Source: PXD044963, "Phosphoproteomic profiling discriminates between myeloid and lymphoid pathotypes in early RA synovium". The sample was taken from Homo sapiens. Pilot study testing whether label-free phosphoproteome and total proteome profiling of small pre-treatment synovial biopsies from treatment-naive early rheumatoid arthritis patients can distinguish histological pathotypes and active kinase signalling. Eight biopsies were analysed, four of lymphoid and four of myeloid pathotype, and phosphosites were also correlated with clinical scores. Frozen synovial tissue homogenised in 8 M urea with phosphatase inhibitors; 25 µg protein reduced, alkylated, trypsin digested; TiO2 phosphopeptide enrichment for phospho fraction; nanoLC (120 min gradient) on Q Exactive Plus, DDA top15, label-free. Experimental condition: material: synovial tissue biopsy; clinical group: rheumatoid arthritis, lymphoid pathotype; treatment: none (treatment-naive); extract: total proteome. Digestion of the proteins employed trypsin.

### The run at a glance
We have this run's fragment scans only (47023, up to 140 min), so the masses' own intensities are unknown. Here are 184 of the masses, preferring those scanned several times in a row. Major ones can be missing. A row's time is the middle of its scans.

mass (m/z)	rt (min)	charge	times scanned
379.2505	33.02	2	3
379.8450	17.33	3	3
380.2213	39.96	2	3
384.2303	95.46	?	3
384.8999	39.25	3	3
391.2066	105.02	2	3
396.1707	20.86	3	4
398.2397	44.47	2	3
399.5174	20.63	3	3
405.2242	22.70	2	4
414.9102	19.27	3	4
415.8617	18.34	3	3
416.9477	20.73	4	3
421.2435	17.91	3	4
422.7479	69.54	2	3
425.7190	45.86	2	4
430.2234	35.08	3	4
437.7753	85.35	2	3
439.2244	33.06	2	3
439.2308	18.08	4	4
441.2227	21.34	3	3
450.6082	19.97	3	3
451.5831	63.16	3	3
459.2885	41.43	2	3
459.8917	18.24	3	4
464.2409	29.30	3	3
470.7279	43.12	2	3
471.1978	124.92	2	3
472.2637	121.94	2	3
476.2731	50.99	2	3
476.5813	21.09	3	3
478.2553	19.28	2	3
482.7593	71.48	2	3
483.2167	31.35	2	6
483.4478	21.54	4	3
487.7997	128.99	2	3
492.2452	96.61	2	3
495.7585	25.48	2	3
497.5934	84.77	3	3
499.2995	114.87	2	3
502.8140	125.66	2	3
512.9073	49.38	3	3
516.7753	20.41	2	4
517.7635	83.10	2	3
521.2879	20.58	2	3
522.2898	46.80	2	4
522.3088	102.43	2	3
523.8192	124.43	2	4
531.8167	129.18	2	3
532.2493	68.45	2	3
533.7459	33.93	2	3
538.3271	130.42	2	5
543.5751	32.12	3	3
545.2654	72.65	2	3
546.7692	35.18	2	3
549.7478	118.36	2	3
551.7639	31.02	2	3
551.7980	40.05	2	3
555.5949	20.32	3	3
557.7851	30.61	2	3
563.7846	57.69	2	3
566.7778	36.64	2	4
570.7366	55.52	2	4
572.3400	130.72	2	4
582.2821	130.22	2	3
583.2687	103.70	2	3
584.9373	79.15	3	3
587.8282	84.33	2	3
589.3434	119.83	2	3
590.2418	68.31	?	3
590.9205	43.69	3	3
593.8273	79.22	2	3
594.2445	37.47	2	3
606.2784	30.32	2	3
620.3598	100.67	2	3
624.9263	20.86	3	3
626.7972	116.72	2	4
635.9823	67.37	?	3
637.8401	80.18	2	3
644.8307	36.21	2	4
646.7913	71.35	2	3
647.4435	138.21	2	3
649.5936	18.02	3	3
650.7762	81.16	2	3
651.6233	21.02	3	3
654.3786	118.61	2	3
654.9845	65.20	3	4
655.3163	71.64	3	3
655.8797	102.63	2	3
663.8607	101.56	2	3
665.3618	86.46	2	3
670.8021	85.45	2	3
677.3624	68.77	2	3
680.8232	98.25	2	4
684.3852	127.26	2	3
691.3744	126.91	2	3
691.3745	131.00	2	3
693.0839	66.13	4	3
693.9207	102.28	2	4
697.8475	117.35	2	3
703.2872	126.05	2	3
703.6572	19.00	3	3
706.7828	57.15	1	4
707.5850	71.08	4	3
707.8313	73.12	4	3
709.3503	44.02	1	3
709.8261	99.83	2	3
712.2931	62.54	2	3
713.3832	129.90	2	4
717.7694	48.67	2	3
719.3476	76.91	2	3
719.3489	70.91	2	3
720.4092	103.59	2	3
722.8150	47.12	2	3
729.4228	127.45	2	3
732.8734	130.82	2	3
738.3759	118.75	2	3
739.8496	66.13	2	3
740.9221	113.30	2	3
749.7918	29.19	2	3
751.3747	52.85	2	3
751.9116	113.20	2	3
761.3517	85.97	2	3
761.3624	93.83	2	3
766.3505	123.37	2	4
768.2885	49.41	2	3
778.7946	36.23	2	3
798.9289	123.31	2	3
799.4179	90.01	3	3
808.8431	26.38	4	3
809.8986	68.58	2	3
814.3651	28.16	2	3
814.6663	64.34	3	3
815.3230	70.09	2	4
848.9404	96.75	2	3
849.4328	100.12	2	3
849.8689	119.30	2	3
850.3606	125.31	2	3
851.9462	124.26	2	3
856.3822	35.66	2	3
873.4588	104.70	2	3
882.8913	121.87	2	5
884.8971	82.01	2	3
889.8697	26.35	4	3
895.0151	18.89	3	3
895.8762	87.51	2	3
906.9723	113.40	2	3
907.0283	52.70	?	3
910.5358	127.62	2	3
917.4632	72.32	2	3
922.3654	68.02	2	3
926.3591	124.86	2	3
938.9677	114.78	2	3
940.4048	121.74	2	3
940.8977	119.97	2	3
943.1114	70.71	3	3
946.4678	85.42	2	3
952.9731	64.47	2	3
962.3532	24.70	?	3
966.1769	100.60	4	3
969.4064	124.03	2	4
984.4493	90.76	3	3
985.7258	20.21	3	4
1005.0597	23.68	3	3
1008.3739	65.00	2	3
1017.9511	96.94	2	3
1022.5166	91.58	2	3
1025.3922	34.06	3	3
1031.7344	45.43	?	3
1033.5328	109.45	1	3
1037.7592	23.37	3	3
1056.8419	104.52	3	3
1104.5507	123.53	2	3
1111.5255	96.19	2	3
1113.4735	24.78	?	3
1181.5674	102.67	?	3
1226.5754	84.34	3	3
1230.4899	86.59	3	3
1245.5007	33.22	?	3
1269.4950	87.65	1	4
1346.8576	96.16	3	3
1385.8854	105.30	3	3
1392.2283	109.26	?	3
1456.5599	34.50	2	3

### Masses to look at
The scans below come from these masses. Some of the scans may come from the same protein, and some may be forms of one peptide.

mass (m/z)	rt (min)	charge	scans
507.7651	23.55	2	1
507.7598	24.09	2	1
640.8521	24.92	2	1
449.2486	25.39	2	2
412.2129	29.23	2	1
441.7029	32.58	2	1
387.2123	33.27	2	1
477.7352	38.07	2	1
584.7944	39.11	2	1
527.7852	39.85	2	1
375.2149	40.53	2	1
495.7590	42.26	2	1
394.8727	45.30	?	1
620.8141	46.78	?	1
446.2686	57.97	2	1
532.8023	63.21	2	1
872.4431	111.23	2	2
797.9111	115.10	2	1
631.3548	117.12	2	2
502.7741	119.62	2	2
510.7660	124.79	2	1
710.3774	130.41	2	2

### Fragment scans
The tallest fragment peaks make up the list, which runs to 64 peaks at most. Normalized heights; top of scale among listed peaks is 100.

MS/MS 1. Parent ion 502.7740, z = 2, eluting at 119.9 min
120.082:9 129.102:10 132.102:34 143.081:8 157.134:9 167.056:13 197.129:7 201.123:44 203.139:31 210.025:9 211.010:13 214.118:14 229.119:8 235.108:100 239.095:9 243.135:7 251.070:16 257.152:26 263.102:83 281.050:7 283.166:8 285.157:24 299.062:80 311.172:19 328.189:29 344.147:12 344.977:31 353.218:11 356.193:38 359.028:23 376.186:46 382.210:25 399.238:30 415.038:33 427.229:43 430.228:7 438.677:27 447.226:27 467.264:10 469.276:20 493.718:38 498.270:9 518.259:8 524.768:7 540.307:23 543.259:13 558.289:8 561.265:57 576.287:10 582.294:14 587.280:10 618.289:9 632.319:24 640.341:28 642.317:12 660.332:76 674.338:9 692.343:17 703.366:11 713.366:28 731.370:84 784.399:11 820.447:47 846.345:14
Candidate: DFLAGGVAAAI, probability 99%
Source protein: ADP/ATP translocase 2 (SLC25A5, P05141)
Ion assignments: 120.08 -> imm. F; 132.10 -> y1; 203.14 -> y2; 214.12 -> internal GGV; 235.11 -> a2; 263.10 -> b2; 285.16 -> internal AGGV; 376.19 -> b3; 447.23 -> b4; 543.26 -> b6-H2O; 561.27 -> b6; 642.32 -> b7-H2O; 660.33 -> b7; 713.37 -> b8-H2O; 731.37 -> b8; 784.40 -> b9-H2O

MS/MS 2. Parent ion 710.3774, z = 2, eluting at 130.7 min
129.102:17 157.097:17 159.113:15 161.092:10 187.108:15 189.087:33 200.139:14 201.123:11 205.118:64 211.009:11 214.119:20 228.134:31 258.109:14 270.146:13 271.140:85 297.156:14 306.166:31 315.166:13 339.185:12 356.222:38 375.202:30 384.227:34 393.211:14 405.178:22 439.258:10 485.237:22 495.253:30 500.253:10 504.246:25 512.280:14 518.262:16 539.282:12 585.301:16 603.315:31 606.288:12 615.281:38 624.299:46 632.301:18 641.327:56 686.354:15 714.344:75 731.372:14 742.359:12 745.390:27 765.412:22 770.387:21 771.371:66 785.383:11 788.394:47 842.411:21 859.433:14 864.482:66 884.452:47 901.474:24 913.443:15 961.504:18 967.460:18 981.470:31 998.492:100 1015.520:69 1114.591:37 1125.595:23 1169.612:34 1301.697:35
Candidate: GVNLQEFLNVTSV, probability 99%
Source protein: Coagulation factor XIII A chain (F13A1, P00488)
Ion assignments: 129.10 -> a2; 157.10 -> b2; 161.09 -> internal TS-CO; 187.11 -> y2-H2O; 189.09 -> internal TS; 200.14 -> internal NL-CO; 201.12 -> internal VT; 205.12 -> y2; 214.12 -> internal VN; 228.13 -> internal NL; 258.11 -> internal QE; 271.14 -> b3; 297.16 -> internal NVT-H2O; 306.17 -> y3; 315.17 -> internal NVT; 375.20 -> internal FLN; 384.23 -> b4; 405.18 -> internal QEF; 485.24 -> internal NLQE; 495.25 -> b5-NH3; 504.25 -> internal EFLN; 512.28 -> b5; 518.26 -> internal LQEF; 624.30 -> b6-NH3; 641.33 -> b6; 770.39 -> b7-H2O; 771.37 -> b7-NH3; 788.39 -> b7; 884.45 -> b8-NH3; 901.47 -> b8; 998.49 -> b9-NH3; 1015.52 -> b9; 1114.59 -> b10

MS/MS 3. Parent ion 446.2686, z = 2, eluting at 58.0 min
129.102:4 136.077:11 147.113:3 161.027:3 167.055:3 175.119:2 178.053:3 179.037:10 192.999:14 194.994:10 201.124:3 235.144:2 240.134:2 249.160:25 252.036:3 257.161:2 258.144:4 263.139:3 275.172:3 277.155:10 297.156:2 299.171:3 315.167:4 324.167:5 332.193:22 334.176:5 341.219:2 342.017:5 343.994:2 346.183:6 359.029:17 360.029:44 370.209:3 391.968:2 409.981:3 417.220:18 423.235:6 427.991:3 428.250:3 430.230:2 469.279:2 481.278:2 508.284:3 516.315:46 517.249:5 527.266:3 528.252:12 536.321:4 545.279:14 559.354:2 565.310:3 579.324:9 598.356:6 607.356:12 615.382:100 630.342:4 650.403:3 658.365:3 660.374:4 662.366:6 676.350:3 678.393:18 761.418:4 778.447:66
Candidate: IYVAIGQK, probability 99%
Source protein: ATP synthase F(1) complex subunit alpha, mitochondrial (ATP5F1A, P25705)
Ion assignments: 129.10 -> y1-H2O; 136.08 -> imm. Y; 147.11 -> y1; 235.14 -> internal YV-CO; 249.16 -> a2; 257.16 -> y2-H2O; 258.14 -> y2-NH3; 263.14 -> internal YV; 275.17 -> y2; 277.16 -> b2; 299.17 -> internal IGQ; 315.17 -> y3-NH3; 332.19 -> y3; 334.18 -> internal YVA; 341.22 -> internal VAIG; 370.21 -> internal AIGQ; 428.25 -> y4-NH3; 516.32 -> y5; 598.36 -> y6-NH3; 615.38 -> y6; 761.42 -> y7-NH3; 778.45 -> y7

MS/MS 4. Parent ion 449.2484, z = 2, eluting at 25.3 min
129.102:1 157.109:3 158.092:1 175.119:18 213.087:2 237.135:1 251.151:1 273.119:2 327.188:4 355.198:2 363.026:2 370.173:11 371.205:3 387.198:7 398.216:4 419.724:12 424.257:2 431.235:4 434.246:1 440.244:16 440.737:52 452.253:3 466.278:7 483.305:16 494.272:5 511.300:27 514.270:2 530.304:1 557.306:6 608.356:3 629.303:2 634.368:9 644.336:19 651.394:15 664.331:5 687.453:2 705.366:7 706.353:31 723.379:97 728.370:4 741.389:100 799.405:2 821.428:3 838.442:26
Candidate: RPSGIPDR, probability 99%
Source protein: Immunoglobulin lambda variable 3-19 (IGLV3-19, P01714) (or a close relative)
Ion assignments: 157.11 -> y1-H2O; 158.09 -> y1-NH3; 175.12 -> y1; 213.09 -> internal PD; 237.14 -> b2-NH3; 273.12 -> y2-NH3; 355.20 -> internal PSGI; 370.17 -> y3-NH3; 387.20 -> y3; 398.22 -> b4; 440.24 -> precursor-H2O++; 440.74 -> precursor-NH3++; 452.25 -> internal PSGIP; 483.31 -> a5; 494.27 -> b5-NH3; 511.30 -> b5; 557.31 -> y5; 608.36 -> b6; 644.34 -> y6; 705.37 -> b7-H2O; 706.35 -> b7-NH3; 723.38 -> b7; 741.39 -> y7

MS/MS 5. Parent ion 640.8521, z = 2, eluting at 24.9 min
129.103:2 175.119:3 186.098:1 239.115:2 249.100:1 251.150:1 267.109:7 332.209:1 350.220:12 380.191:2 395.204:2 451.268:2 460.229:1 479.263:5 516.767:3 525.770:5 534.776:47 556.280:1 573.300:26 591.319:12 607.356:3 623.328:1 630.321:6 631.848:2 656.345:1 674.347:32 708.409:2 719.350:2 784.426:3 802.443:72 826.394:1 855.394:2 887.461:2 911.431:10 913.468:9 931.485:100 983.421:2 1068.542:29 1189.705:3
Candidate: VLHEKTPVSDR, probability 99%
Source protein: Albumin (ALB, P02768)
Ion assignments: 175.12 -> y1; 239.12 -> internal HE-CO; 249.10 -> internal HE-H2O; 251.15 -> internal LH; 267.11 -> internal HE; 332.21 -> b3-H2O; 350.22 -> b3; 380.19 -> internal LHE; 395.20 -> internal HEK; 451.27 -> a4; 479.26 -> b4; 525.77 -> y9-H2O++; 534.78 -> y9++; 573.30 -> y5; 591.32 -> y10++; 607.36 -> b5; 631.85 -> precursor-H2O++; 674.35 -> y6; 708.41 -> b6; 784.43 -> y7-H2O; 802.44 -> y7; 913.47 -> y8-H2O; 931.49 -> y8; 1068.54 -> y9

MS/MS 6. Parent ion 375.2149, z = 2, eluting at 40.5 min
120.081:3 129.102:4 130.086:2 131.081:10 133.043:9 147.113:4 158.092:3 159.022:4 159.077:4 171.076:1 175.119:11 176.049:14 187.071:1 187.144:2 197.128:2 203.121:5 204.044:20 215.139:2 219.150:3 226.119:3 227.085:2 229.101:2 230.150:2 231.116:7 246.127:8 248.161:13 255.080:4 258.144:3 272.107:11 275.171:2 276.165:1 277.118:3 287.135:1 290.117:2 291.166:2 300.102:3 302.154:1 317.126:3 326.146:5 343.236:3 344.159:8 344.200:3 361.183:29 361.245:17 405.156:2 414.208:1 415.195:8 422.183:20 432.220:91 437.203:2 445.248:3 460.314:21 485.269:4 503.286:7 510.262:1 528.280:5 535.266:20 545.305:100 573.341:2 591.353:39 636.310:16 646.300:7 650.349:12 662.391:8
Candidate: SAMVLTK, probability 99%
Source protein: Endoplasmic reticulum chaperone BiP (HSPA5, P11021)
Ion assignments: 129.10 -> y1-H2O; 130.09 -> y1-NH3; 131.08 -> a2; 147.11 -> y1; 159.08 -> b2; 230.15 -> y2-H2O; 248.16 -> y2; 272.11 -> b3-H2O; 290.12 -> b3; 302.15 -> internal AMV; 343.24 -> y3-H2O; 344.20 -> internal MVL; 361.25 -> y3; 445.25 -> internal MVLT; 460.31 -> y4; 573.34 -> y5-H2O; 591.35 -> y5; 662.39 -> y6

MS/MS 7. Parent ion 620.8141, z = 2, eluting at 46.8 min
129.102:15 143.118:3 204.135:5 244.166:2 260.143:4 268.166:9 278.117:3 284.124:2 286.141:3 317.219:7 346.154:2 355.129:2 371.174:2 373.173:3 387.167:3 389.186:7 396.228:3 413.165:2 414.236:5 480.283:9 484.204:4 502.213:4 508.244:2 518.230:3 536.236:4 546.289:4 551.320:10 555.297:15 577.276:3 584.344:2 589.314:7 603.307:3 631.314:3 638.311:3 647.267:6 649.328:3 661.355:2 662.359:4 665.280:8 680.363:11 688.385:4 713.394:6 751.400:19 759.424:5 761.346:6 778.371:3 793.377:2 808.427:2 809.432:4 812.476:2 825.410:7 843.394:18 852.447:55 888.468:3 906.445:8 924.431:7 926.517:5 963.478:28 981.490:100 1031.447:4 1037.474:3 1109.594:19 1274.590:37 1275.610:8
Candidate: MKETAEAYLGK, probability 99%
Source protein: Endoplasmic reticulum chaperone BiP (HSPA5, P11021)
Ion assignments: 129.10 -> y1-H2O; 204.14 -> y2; 260.14 -> b2; 317.22 -> y3; 371.17 -> b3-H2O; 373.17 -> internal TAEA; 389.19 -> b3; 480.28 -> y4; 546.29 -> y10-H2O++; 551.32 -> y5; 555.30 -> y10++; 662.36 -> y6-H2O; 680.36 -> y6; 751.40 -> y7; 761.35 -> b7; 852.45 -> y8; 963.48 -> y9-H2O; 981.49 -> y9; 1109.59 -> y10

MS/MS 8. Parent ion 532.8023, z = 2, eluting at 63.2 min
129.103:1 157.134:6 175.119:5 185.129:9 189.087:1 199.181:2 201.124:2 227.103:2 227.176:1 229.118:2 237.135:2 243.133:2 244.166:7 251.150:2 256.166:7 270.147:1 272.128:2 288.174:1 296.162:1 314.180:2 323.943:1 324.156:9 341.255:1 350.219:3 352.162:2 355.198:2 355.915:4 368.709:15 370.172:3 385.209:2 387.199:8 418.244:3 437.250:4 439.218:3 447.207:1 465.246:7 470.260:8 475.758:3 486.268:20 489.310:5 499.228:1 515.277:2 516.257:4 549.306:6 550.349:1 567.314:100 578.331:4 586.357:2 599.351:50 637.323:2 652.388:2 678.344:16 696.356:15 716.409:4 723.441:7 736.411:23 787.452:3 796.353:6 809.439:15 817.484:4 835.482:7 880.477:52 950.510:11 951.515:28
Candidate: LAALEPPEPK, probability 99%
Source protein: Cell division control protein 42 homolog (CDC42, P60953)
Ion assignments: 129.10 -> y1-H2O; 157.13 -> a2; 185.13 -> b2; 227.10 -> internal EP; 243.13 -> internal LE; 244.17 -> y2; 256.17 -> b3; 324.16 -> internal EPP; 355.20 -> y3-H2O; 385.21 -> internal AALE; 470.26 -> y4; 549.31 -> y5-H2O; 567.31 -> y5; 678.34 -> y6-H2O; 696.36 -> y6; 809.44 -> y7; 880.48 -> y8; 951.52 -> y9

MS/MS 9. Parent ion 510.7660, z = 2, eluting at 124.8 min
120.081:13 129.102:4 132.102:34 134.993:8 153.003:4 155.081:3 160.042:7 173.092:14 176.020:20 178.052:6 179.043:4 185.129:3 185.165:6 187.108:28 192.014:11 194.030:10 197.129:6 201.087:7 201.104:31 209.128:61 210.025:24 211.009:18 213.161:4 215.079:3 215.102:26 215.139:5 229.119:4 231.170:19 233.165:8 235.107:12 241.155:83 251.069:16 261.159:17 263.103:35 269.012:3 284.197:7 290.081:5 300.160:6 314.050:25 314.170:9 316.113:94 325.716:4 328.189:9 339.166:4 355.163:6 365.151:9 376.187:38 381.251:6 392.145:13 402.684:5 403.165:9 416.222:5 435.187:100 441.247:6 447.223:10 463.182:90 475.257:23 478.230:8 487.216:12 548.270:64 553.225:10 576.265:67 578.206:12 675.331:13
Candidate: AEDFIVDVI, probability 99%
Source protein: Deoxynucleoside triphosphate triphosphohydrolase SAMHD1 (SAMHD1, Q9Y3Z3)
Ion assignments: 120.08 -> imm. F; 132.10 -> y1; 173.09 -> a2; 201.09 -> b2; 213.16 -> y2-H2O; 231.17 -> y2; 314.17 -> internal VDV; 316.11 -> b3; 328.19 -> y3-H2O; 376.19 -> internal DFI; 392.15 -> internal EDF; 435.19 -> a4; 463.18 -> b4; 475.26 -> internal DFIV; 548.27 -> a5; 576.27 -> b5; 675.33 -> b6

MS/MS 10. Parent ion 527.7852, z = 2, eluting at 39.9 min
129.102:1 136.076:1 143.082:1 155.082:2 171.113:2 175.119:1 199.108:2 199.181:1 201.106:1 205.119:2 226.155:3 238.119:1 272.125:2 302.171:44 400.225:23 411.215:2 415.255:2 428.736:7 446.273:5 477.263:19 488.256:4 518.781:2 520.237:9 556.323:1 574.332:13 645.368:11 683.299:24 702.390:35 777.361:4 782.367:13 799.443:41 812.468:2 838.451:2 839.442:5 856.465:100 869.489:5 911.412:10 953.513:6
Candidate: TPGPGAQSALR, probability 99%
Source protein: Small ribosomal subunit protein uS11 (RPS14, P62263)
Ion assignments: 155.08 -> internal PG; 171.11 -> a2; 175.12 -> y1; 199.11 -> b2; 238.12 -> b3-H2O; 400.23 -> y8++; 428.74 -> y9++; 446.27 -> y4; 477.26 -> y10++; 518.78 -> precursor-H2O++; 556.32 -> y5-H2O; 574.33 -> y5; 645.37 -> y6; 702.39 -> y7; 799.44 -> y8; 838.45 -> y9-H2O; 839.44 -> y9-NH3; 856.47 -> y9; 953.51 -> y10

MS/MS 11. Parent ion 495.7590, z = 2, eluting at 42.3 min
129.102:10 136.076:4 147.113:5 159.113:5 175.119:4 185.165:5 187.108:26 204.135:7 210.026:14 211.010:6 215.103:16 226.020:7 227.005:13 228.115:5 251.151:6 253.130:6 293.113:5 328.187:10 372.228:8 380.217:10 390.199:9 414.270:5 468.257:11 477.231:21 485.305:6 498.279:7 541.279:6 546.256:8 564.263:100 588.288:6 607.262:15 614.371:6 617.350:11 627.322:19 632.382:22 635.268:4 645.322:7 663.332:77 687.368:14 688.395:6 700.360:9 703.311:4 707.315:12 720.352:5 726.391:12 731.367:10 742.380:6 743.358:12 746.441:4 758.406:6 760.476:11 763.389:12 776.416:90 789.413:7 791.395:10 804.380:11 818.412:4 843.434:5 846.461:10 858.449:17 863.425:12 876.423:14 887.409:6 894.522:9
Candidate: DVLVSSGEGK, probability 99%
Source protein: Proliferation-associated protein 2G4 (PA2G4, Q9UQ80)
Ion assignments: 129.10 -> y1-H2O; 147.11 -> y1; 187.11 -> a2; 204.14 -> y2; 215.10 -> b2; 328.19 -> b3; 390.20 -> y4; 477.23 -> y5; 546.26 -> y6-H2O; 564.26 -> y6; 645.32 -> y7-H2O; 663.33 -> y7; 758.41 -> y8-H2O; 776.42 -> y8

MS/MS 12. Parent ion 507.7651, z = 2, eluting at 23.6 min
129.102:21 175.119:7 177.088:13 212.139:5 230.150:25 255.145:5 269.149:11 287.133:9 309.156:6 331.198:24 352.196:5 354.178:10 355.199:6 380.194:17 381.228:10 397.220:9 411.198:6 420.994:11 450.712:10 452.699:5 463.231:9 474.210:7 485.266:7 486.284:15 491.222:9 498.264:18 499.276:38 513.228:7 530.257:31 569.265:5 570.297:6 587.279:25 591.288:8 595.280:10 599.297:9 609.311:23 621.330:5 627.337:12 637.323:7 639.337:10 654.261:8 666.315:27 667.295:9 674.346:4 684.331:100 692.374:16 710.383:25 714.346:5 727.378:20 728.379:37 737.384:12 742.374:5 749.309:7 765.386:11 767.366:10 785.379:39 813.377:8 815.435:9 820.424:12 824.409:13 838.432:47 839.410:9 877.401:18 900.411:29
Candidate: TKTPGPGAQSA, probability 99%
Source protein: Small ribosomal subunit protein uS11 (RPS14, P62263)
Ion assignments: 177.09 -> y2; 212.14 -> b2-H2O; 230.15 -> b2; 287.13 -> y3-H2O; 309.16 -> internal PGPG; 331.20 -> b3; 354.18 -> internal PGAQ; 380.19 -> internal PGPGA; 513.23 -> y6-NH3; 530.26 -> y6; 569.27 -> y7-H2O; 587.28 -> y7; 621.33 -> b7-H2O; 666.32 -> y8-H2O; 684.33 -> y8; 692.37 -> b8-H2O; 710.38 -> b8; 767.37 -> y9-H2O; 785.38 -> y9; 820.42 -> b9-H2O

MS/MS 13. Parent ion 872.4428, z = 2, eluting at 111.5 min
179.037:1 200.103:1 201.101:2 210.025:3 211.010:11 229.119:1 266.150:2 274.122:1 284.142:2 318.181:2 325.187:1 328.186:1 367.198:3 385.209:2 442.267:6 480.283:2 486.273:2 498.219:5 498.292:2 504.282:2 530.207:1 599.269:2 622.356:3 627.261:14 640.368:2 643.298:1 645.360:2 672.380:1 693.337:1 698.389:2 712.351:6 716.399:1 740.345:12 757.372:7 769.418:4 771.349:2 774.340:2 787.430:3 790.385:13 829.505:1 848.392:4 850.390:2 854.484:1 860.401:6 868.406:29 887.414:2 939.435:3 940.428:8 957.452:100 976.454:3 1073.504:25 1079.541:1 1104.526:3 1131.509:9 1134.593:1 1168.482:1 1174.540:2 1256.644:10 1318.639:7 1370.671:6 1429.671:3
Candidate: AAPSVTLFPPSSEELQA, probability 90%
Source protein: Immunoglobulin lambda constant 2 (IGLC2, P0DOY2) (or a close relative)
Ion assignments: 200.10 -> y2-H2O; 385.21 -> internal PSVT; 498.22 -> internal PPSSE; 498.29 -> internal PSVTL; 530.21 -> internal PSSEE; 622.36 -> b7-H2O; 627.26 -> internal PPSSEE; 640.37 -> b7; 643.30 -> internal PSSEEL; 645.36 -> internal PSVTLF; 769.42 -> b8-H2O; 787.43 -> b8; 860.40 -> y8; 939.44 -> y9-H2O; 940.43 -> y9-NH3; 957.45 -> y9; 1104.53 -> y10; 1318.64 -> y12

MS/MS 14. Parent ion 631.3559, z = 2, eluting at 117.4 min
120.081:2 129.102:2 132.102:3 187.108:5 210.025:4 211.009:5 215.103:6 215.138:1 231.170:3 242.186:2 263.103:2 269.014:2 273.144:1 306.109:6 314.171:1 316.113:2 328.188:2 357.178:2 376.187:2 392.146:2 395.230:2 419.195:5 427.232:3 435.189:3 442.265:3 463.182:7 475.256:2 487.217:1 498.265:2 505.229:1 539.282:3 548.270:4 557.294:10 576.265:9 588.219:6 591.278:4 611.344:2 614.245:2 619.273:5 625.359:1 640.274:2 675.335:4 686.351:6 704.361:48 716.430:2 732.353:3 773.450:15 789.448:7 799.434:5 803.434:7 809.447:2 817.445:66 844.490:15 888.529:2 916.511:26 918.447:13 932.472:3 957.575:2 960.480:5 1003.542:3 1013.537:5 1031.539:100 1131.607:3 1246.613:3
Relative to scan 9, this peptide measures about 241.18 Da heavier. Shared peaks include scan 9's y1 and y2. Shifted by that mass: scan 9's b2 to 442.27 (b4 here), b3 to 557.29 (b5 here), b4 to 704.36 (b6 here), b5 to 817.45 (b7 here), b6 to 916.51 (b8 here).
Candidate: LKAEDFIVDVI, probability 99%
Source protein: Deoxynucleoside triphosphate triphosphohydrolase SAMHD1 (SAMHD1, Q9Y3Z3)
Ion assignments: 120.08 -> imm. F; 132.10 -> y1; 187.11 -> internal VD-CO; 215.10 -> internal VD; 231.17 -> y2; 242.19 -> b2; 263.10 -> internal DF; 314.17 -> internal VDV; 316.11 -> internal AED; 328.19 -> y3-H2O; 376.19 -> internal DFI; 392.15 -> internal EDF; 442.27 -> b4; 463.18 -> internal AEDF; 475.26 -> internal DFIV; 505.23 -> internal EDFI; 539.28 -> b5-H2O; 557.29 -> b5; 686.35 -> b6-H2O; 704.36 -> b6; 789.45 -> a7; 799.43 -> b7-H2O; 817.45 -> b7; 916.51 -> b8; 1003.54 -> a9; 1013.54 -> b9-H2O; 1031.54 -> b9

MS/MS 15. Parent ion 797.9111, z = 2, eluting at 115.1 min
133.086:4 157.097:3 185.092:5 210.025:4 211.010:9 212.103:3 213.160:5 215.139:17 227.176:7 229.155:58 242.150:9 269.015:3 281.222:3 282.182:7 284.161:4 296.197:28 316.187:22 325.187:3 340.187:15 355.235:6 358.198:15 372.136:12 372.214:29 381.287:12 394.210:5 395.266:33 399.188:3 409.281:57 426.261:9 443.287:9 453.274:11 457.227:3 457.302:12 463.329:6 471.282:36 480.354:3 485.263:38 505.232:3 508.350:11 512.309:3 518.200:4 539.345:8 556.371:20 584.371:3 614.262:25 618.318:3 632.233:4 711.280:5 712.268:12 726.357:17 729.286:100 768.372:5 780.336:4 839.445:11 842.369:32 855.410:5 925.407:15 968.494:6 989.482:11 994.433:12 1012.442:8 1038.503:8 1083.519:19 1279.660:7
Candidate: LQLPNC(cam)IEDPVSPI, probability 99%
Source protein: Integrin alpha-M (ITGAM, P11215)
Ion assignments: 229.16 -> y2; 242.15 -> b2; 316.19 -> y3; 355.24 -> b3; 512.31 -> y5; 726.36 -> b6; 839.45 -> b7; 968.49 -> b8; 1083.52 -> b9

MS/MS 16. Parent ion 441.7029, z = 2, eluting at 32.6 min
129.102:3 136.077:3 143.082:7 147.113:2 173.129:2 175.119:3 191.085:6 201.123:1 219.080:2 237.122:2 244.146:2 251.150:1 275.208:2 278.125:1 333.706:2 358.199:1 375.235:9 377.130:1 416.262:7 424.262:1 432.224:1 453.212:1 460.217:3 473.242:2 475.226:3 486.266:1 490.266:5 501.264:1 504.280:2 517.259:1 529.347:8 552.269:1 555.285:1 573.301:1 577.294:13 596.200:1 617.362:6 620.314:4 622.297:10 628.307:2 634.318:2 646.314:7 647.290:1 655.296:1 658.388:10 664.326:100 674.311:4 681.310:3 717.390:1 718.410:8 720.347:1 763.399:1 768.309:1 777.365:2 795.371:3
Candidate: SMSSDSLR, probability 99%
Source protein: Coagulation factor XIII A chain (F13A1, P00488)
Ion assignments: 173.13 -> internal SL-CO; 175.12 -> y1; 191.09 -> a2; 201.12 -> internal SL; 219.08 -> b2; 237.12 -> y4-NH3++; 375.24 -> y3; 377.13 -> internal SSDS; 490.27 -> y4; 577.29 -> y5; 646.31 -> y6-H2O; 664.33 -> y6; 795.37 -> y7

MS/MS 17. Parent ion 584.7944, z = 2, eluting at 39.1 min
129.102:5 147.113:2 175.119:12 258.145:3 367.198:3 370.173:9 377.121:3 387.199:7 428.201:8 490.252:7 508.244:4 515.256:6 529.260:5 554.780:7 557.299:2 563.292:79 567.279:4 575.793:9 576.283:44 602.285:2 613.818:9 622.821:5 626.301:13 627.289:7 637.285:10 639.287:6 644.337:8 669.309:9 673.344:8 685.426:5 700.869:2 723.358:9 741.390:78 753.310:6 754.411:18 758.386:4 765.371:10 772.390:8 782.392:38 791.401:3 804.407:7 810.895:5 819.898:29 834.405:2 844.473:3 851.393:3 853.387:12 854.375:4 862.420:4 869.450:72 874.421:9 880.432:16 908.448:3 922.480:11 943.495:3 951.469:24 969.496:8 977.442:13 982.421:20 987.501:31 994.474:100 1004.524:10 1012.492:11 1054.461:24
Relative to scan 4, the neutral mass is about 271.09 Da heavier. Shared peaks include scan 4's y1, y3, y6 and y7. Moved by the same mass: that scan's b4 to 669.31 (b6 here), b5 to 782.39 (b7 here), b7 to 994.47 (b9 here).
Candidate: (carb)-NNRPSGIPDR, probability 55%; something unlisted, probability 45%
Source protein: Immunoglobulin lambda variable 3-19 (IGLV3-19, P01714), if the peptide is right
Ion assignments: 175.12 -> y1; 258.15 -> internal SGI; 370.17 -> y3-NH3; 387.20 -> y3; 428.20 -> b3; 567.28 -> internal PSGIPD; 575.79 -> precursor-H2O++; 576.28 -> precursor-NH3++; 644.34 -> y6; 669.31 -> b6; 741.39 -> y7; 765.37 -> b7-NH3; 782.39 -> b7; 862.42 -> b8-NH3; 977.44 -> b9-NH3; 994.47 -> b9

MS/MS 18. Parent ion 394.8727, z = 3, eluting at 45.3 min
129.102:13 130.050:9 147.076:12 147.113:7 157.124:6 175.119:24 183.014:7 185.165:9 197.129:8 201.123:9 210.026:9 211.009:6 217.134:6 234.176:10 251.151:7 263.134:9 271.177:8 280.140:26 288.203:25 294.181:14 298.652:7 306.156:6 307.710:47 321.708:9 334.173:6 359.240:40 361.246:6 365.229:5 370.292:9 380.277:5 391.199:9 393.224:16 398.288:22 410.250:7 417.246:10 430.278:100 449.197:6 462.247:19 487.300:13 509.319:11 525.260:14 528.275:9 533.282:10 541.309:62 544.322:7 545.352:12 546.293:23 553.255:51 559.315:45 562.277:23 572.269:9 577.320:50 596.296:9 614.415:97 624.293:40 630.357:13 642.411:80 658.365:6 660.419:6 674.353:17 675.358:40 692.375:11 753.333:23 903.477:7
Candidate: AAHLC(cam)AEAALR, probability 99%
Source protein: Proliferation-associated protein 2G4 (PA2G4, Q9UQ80)
Ion assignments: 175.12 -> y1; 271.18 -> y2-NH3; 280.14 -> b3; 288.20 -> y2; 359.24 -> y3; 365.23 -> a4; 393.22 -> b4; 430.28 -> y4; 525.26 -> a5; 541.31 -> y5-H2O; 553.26 -> b5; 559.32 -> y5; 596.30 -> a6; 624.29 -> b6; 630.36 -> y6; 753.33 -> b7; 903.48 -> y8

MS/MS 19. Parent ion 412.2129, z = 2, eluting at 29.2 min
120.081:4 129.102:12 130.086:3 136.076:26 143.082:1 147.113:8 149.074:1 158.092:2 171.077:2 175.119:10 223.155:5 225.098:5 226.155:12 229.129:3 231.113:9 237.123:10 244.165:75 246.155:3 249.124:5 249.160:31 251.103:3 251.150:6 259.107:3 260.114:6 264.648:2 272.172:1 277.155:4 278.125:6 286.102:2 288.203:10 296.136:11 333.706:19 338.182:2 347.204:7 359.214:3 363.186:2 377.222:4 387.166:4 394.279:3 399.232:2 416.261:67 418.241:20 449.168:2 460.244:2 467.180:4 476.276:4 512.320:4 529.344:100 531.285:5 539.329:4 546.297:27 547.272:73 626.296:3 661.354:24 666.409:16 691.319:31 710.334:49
Candidate: LYSTDPK, probability 98%
Source protein: Deoxynucleoside triphosphate triphosphohydrolase SAMHD1 (SAMHD1, Q9Y3Z3)
Ion assignments: 129.10 -> y1-H2O; 130.09 -> y1-NH3; 136.08 -> imm. Y; 147.11 -> y1; 226.16 -> y2-H2O; 244.17 -> y2; 249.16 -> a2; 277.16 -> b2; 460.24 -> y4; 467.18 -> internal YSTD; 547.27 -> y5; 710.33 -> y6

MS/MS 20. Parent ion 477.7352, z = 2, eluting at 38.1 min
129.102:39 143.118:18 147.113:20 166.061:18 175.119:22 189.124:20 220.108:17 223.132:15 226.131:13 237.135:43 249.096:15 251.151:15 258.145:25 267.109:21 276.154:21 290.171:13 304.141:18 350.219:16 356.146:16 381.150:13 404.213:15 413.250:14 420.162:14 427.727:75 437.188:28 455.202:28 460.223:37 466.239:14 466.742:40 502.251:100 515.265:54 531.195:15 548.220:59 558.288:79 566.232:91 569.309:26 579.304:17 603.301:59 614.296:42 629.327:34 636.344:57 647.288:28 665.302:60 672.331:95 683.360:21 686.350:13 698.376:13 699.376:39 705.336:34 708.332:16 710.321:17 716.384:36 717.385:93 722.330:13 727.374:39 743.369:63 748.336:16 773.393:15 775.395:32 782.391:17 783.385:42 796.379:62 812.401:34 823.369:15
Candidate: EHNGQVTGI, probability 99%
Source protein: Actin-related protein 2/3 complex subunit 1B (ARPC1B, O15143)
Ion assignments: 189.12 -> y2; 249.10 -> b2-H2O; 267.11 -> b2; 290.17 -> y3; 381.15 -> b3; 404.21 -> y8-H2O++; 420.16 -> b4-H2O; 548.22 -> b5-H2O; 566.23 -> b5; 647.29 -> b6-H2O; 665.30 -> b6; 748.34 -> b7-H2O; 823.37 -> b8

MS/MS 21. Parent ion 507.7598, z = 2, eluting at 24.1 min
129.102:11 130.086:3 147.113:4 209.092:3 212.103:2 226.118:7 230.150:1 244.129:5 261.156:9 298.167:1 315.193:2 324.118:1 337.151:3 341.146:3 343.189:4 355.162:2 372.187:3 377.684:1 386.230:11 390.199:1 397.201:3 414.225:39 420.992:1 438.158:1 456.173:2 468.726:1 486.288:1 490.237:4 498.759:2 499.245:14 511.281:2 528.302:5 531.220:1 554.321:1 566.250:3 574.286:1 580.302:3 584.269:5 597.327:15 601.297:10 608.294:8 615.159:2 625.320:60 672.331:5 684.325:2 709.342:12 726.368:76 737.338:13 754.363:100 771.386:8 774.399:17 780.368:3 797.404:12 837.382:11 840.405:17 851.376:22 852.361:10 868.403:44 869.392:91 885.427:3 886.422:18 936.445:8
Candidate: RWAPNENK, probability 99%
Source protein: Actin-related protein 2/3 complex subunit 1B (ARPC1B, O15143)
Ion assignments: 129.10 -> y1-H2O; 130.09 -> y1-NH3; 147.11 -> y1; 212.10 -> internal PN; 244.13 -> y2-NH3; 261.16 -> y2; 315.19 -> a2; 341.15 -> internal PNE; 343.19 -> b2; 372.19 -> y3-H2O; 377.68 -> b6++; 386.23 -> a3; 390.20 -> y3; 397.20 -> b3-NH3; 414.23 -> b3; 498.76 -> precursor-H2O++; 499.25 -> precursor-NH3++; 511.28 -> b4; 584.27 -> y5-NH3; 597.33 -> a5; 601.30 -> y5; 608.29 -> b5-NH3; 625.32 -> b5; 672.33 -> y6; 726.37 -> a6; 737.34 -> b6-NH3; 754.36 -> b6; 840.41 -> y7-H2O; 851.38 -> b7-NH3; 868.40 -> b7

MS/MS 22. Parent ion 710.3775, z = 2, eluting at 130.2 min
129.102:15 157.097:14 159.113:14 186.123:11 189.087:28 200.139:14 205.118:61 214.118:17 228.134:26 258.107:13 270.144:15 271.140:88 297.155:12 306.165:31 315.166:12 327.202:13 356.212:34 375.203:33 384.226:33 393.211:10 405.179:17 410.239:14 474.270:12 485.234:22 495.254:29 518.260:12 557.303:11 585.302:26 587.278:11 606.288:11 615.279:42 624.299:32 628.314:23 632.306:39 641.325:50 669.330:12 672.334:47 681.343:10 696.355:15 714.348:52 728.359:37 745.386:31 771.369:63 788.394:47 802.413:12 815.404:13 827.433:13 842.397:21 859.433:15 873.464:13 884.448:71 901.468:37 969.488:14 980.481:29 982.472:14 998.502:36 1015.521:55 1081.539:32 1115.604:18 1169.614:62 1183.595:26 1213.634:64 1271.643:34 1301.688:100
Same precursor as scan 2. Recurring here: scan 2's b2, b3, b4, b6, b7, b9, y2 and y3.
Candidate: GVNLQEFLNVTSV, probability 99%
Source protein: Coagulation factor XIII A chain (F13A1, P00488)
Ion assignments: 129.10 -> a2; 157.10 -> b2; 205.12 -> y2; 271.14 -> b3; 297.16 -> internal NVT-H2O; 306.17 -> y3; 315.17 -> internal NVT; 327.20 -> internal VNL; 375.20 -> internal FLN; 384.23 -> b4; 405.18 -> internal QEF; 474.27 -> internal FLNV; 485.23 -> internal NLQE; 495.25 -> b5-NH3; 518.26 -> internal LQEF; 624.30 -> b6-NH3; 641.33 -> b6; 771.37 -> b7-NH3; 788.39 -> b7; 884.45 -> b8-NH3; 998.50 -> b9-NH3; 1015.52 -> b9

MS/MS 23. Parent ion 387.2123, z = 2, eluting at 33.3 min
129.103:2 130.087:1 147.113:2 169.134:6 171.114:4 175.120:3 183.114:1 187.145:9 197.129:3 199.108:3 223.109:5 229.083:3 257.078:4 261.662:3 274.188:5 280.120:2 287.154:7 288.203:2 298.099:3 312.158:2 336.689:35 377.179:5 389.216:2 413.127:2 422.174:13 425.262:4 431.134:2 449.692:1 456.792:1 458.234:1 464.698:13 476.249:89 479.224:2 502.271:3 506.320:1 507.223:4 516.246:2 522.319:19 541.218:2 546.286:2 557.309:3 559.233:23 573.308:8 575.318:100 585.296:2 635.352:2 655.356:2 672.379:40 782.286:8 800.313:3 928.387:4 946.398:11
Candidate: TPVSDRV, probability 99%
Source protein: Albumin (ALB, P02768)
Ion assignments: 169.13 -> internal PV-CO; 171.11 -> a2; 197.13 -> internal PV; 199.11 -> b2; 274.19 -> y2; 336.69 -> y6++; 389.22 -> y3; 458.23 -> y4-H2O; 476.25 -> y4; 557.31 -> y5-H2O; 575.32 -> y5

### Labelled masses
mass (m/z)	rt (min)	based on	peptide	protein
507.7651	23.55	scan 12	TKTPGPGAQSA	RPS14
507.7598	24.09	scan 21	RWAPNENK	ARPC1B
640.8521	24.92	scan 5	VLHEKTPVSDR	ALB
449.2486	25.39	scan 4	RPSGIPDR	IGLV3-19 (or a close relative)
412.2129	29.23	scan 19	LYSTDPK	SAMHD1
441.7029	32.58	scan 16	SMSSDSLR	F13A1
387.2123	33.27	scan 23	TPVSDRV	ALB
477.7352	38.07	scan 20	EHNGQVTGI	ARPC1B
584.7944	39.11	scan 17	(carb)-NNRPSGIPDR (uncertain)	IGLV3-19, if the peptide is right
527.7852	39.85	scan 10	TPGPGAQSALR	RPS14
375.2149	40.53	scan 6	SAMVLTK	HSPA5
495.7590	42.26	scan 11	DVLVSSGEGK	PA2G4
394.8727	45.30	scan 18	AAHLC(cam)AEAALR	PA2G4
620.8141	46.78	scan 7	MKETAEAYLGK	HSPA5
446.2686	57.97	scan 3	IYVAIGQK	ATP5F1A
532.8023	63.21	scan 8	LAALEPPEPK	CDC42
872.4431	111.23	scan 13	AAPSVTLFPPSSEELQA	IGLC2 (or a close relative)
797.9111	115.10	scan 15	LQLPNC(cam)IEDPVSPI	ITGAM
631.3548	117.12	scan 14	LKAEDFIVDVI	SAMHD1
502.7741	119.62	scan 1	DFLAGGVAAAI	SLC25A5
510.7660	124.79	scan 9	AEDFIVDVI	SAMHD1
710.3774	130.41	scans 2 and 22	GVNLQEFLNVTSV	F13A1

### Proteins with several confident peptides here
- Scans 2, 16 and 22: 2 peptides of Coagulation factor XIII A chain (F13A1, P00488). These scans cover residues 39-51 and 709-716 of its 732 residues.
- Scans 5 and 23: 2 peptides of Albumin (ALB, P02768). These scans cover residues 486-497 of its 609 residues.
- Scans 6 and 7: 2 peptides of Endoplasmic reticulum chaperone BiP (HSPA5, P11021). These scans cover residues 146-163 of its 654 residues.
- Scans 9, 14 and 19: 3 peptides of Deoxynucleoside triphosphate triphosphohydrolase SAMHD1 (SAMHD1, Q9Y3Z3). These scans cover residues 431-437 and 493-503 of its 626 residues.
- Scans 10 and 12: 2 peptides of Small ribosomal subunit protein uS11 (RPS14, P62263). These scans cover residues 105-117 of its 151 residues.
- Scans 11 and 18: 2 peptides of Proliferation-associated protein 2G4 (PA2G4, Q9UQ80). These scans cover residues 145-155 and 227-236 of its 394 residues.
- Scans 20 and 21: 2 peptides of Actin-related protein 2/3 complex subunit 1B (ARPC1B, O15143). These scans cover residues 50-58 and 103-110 of its 372 residues.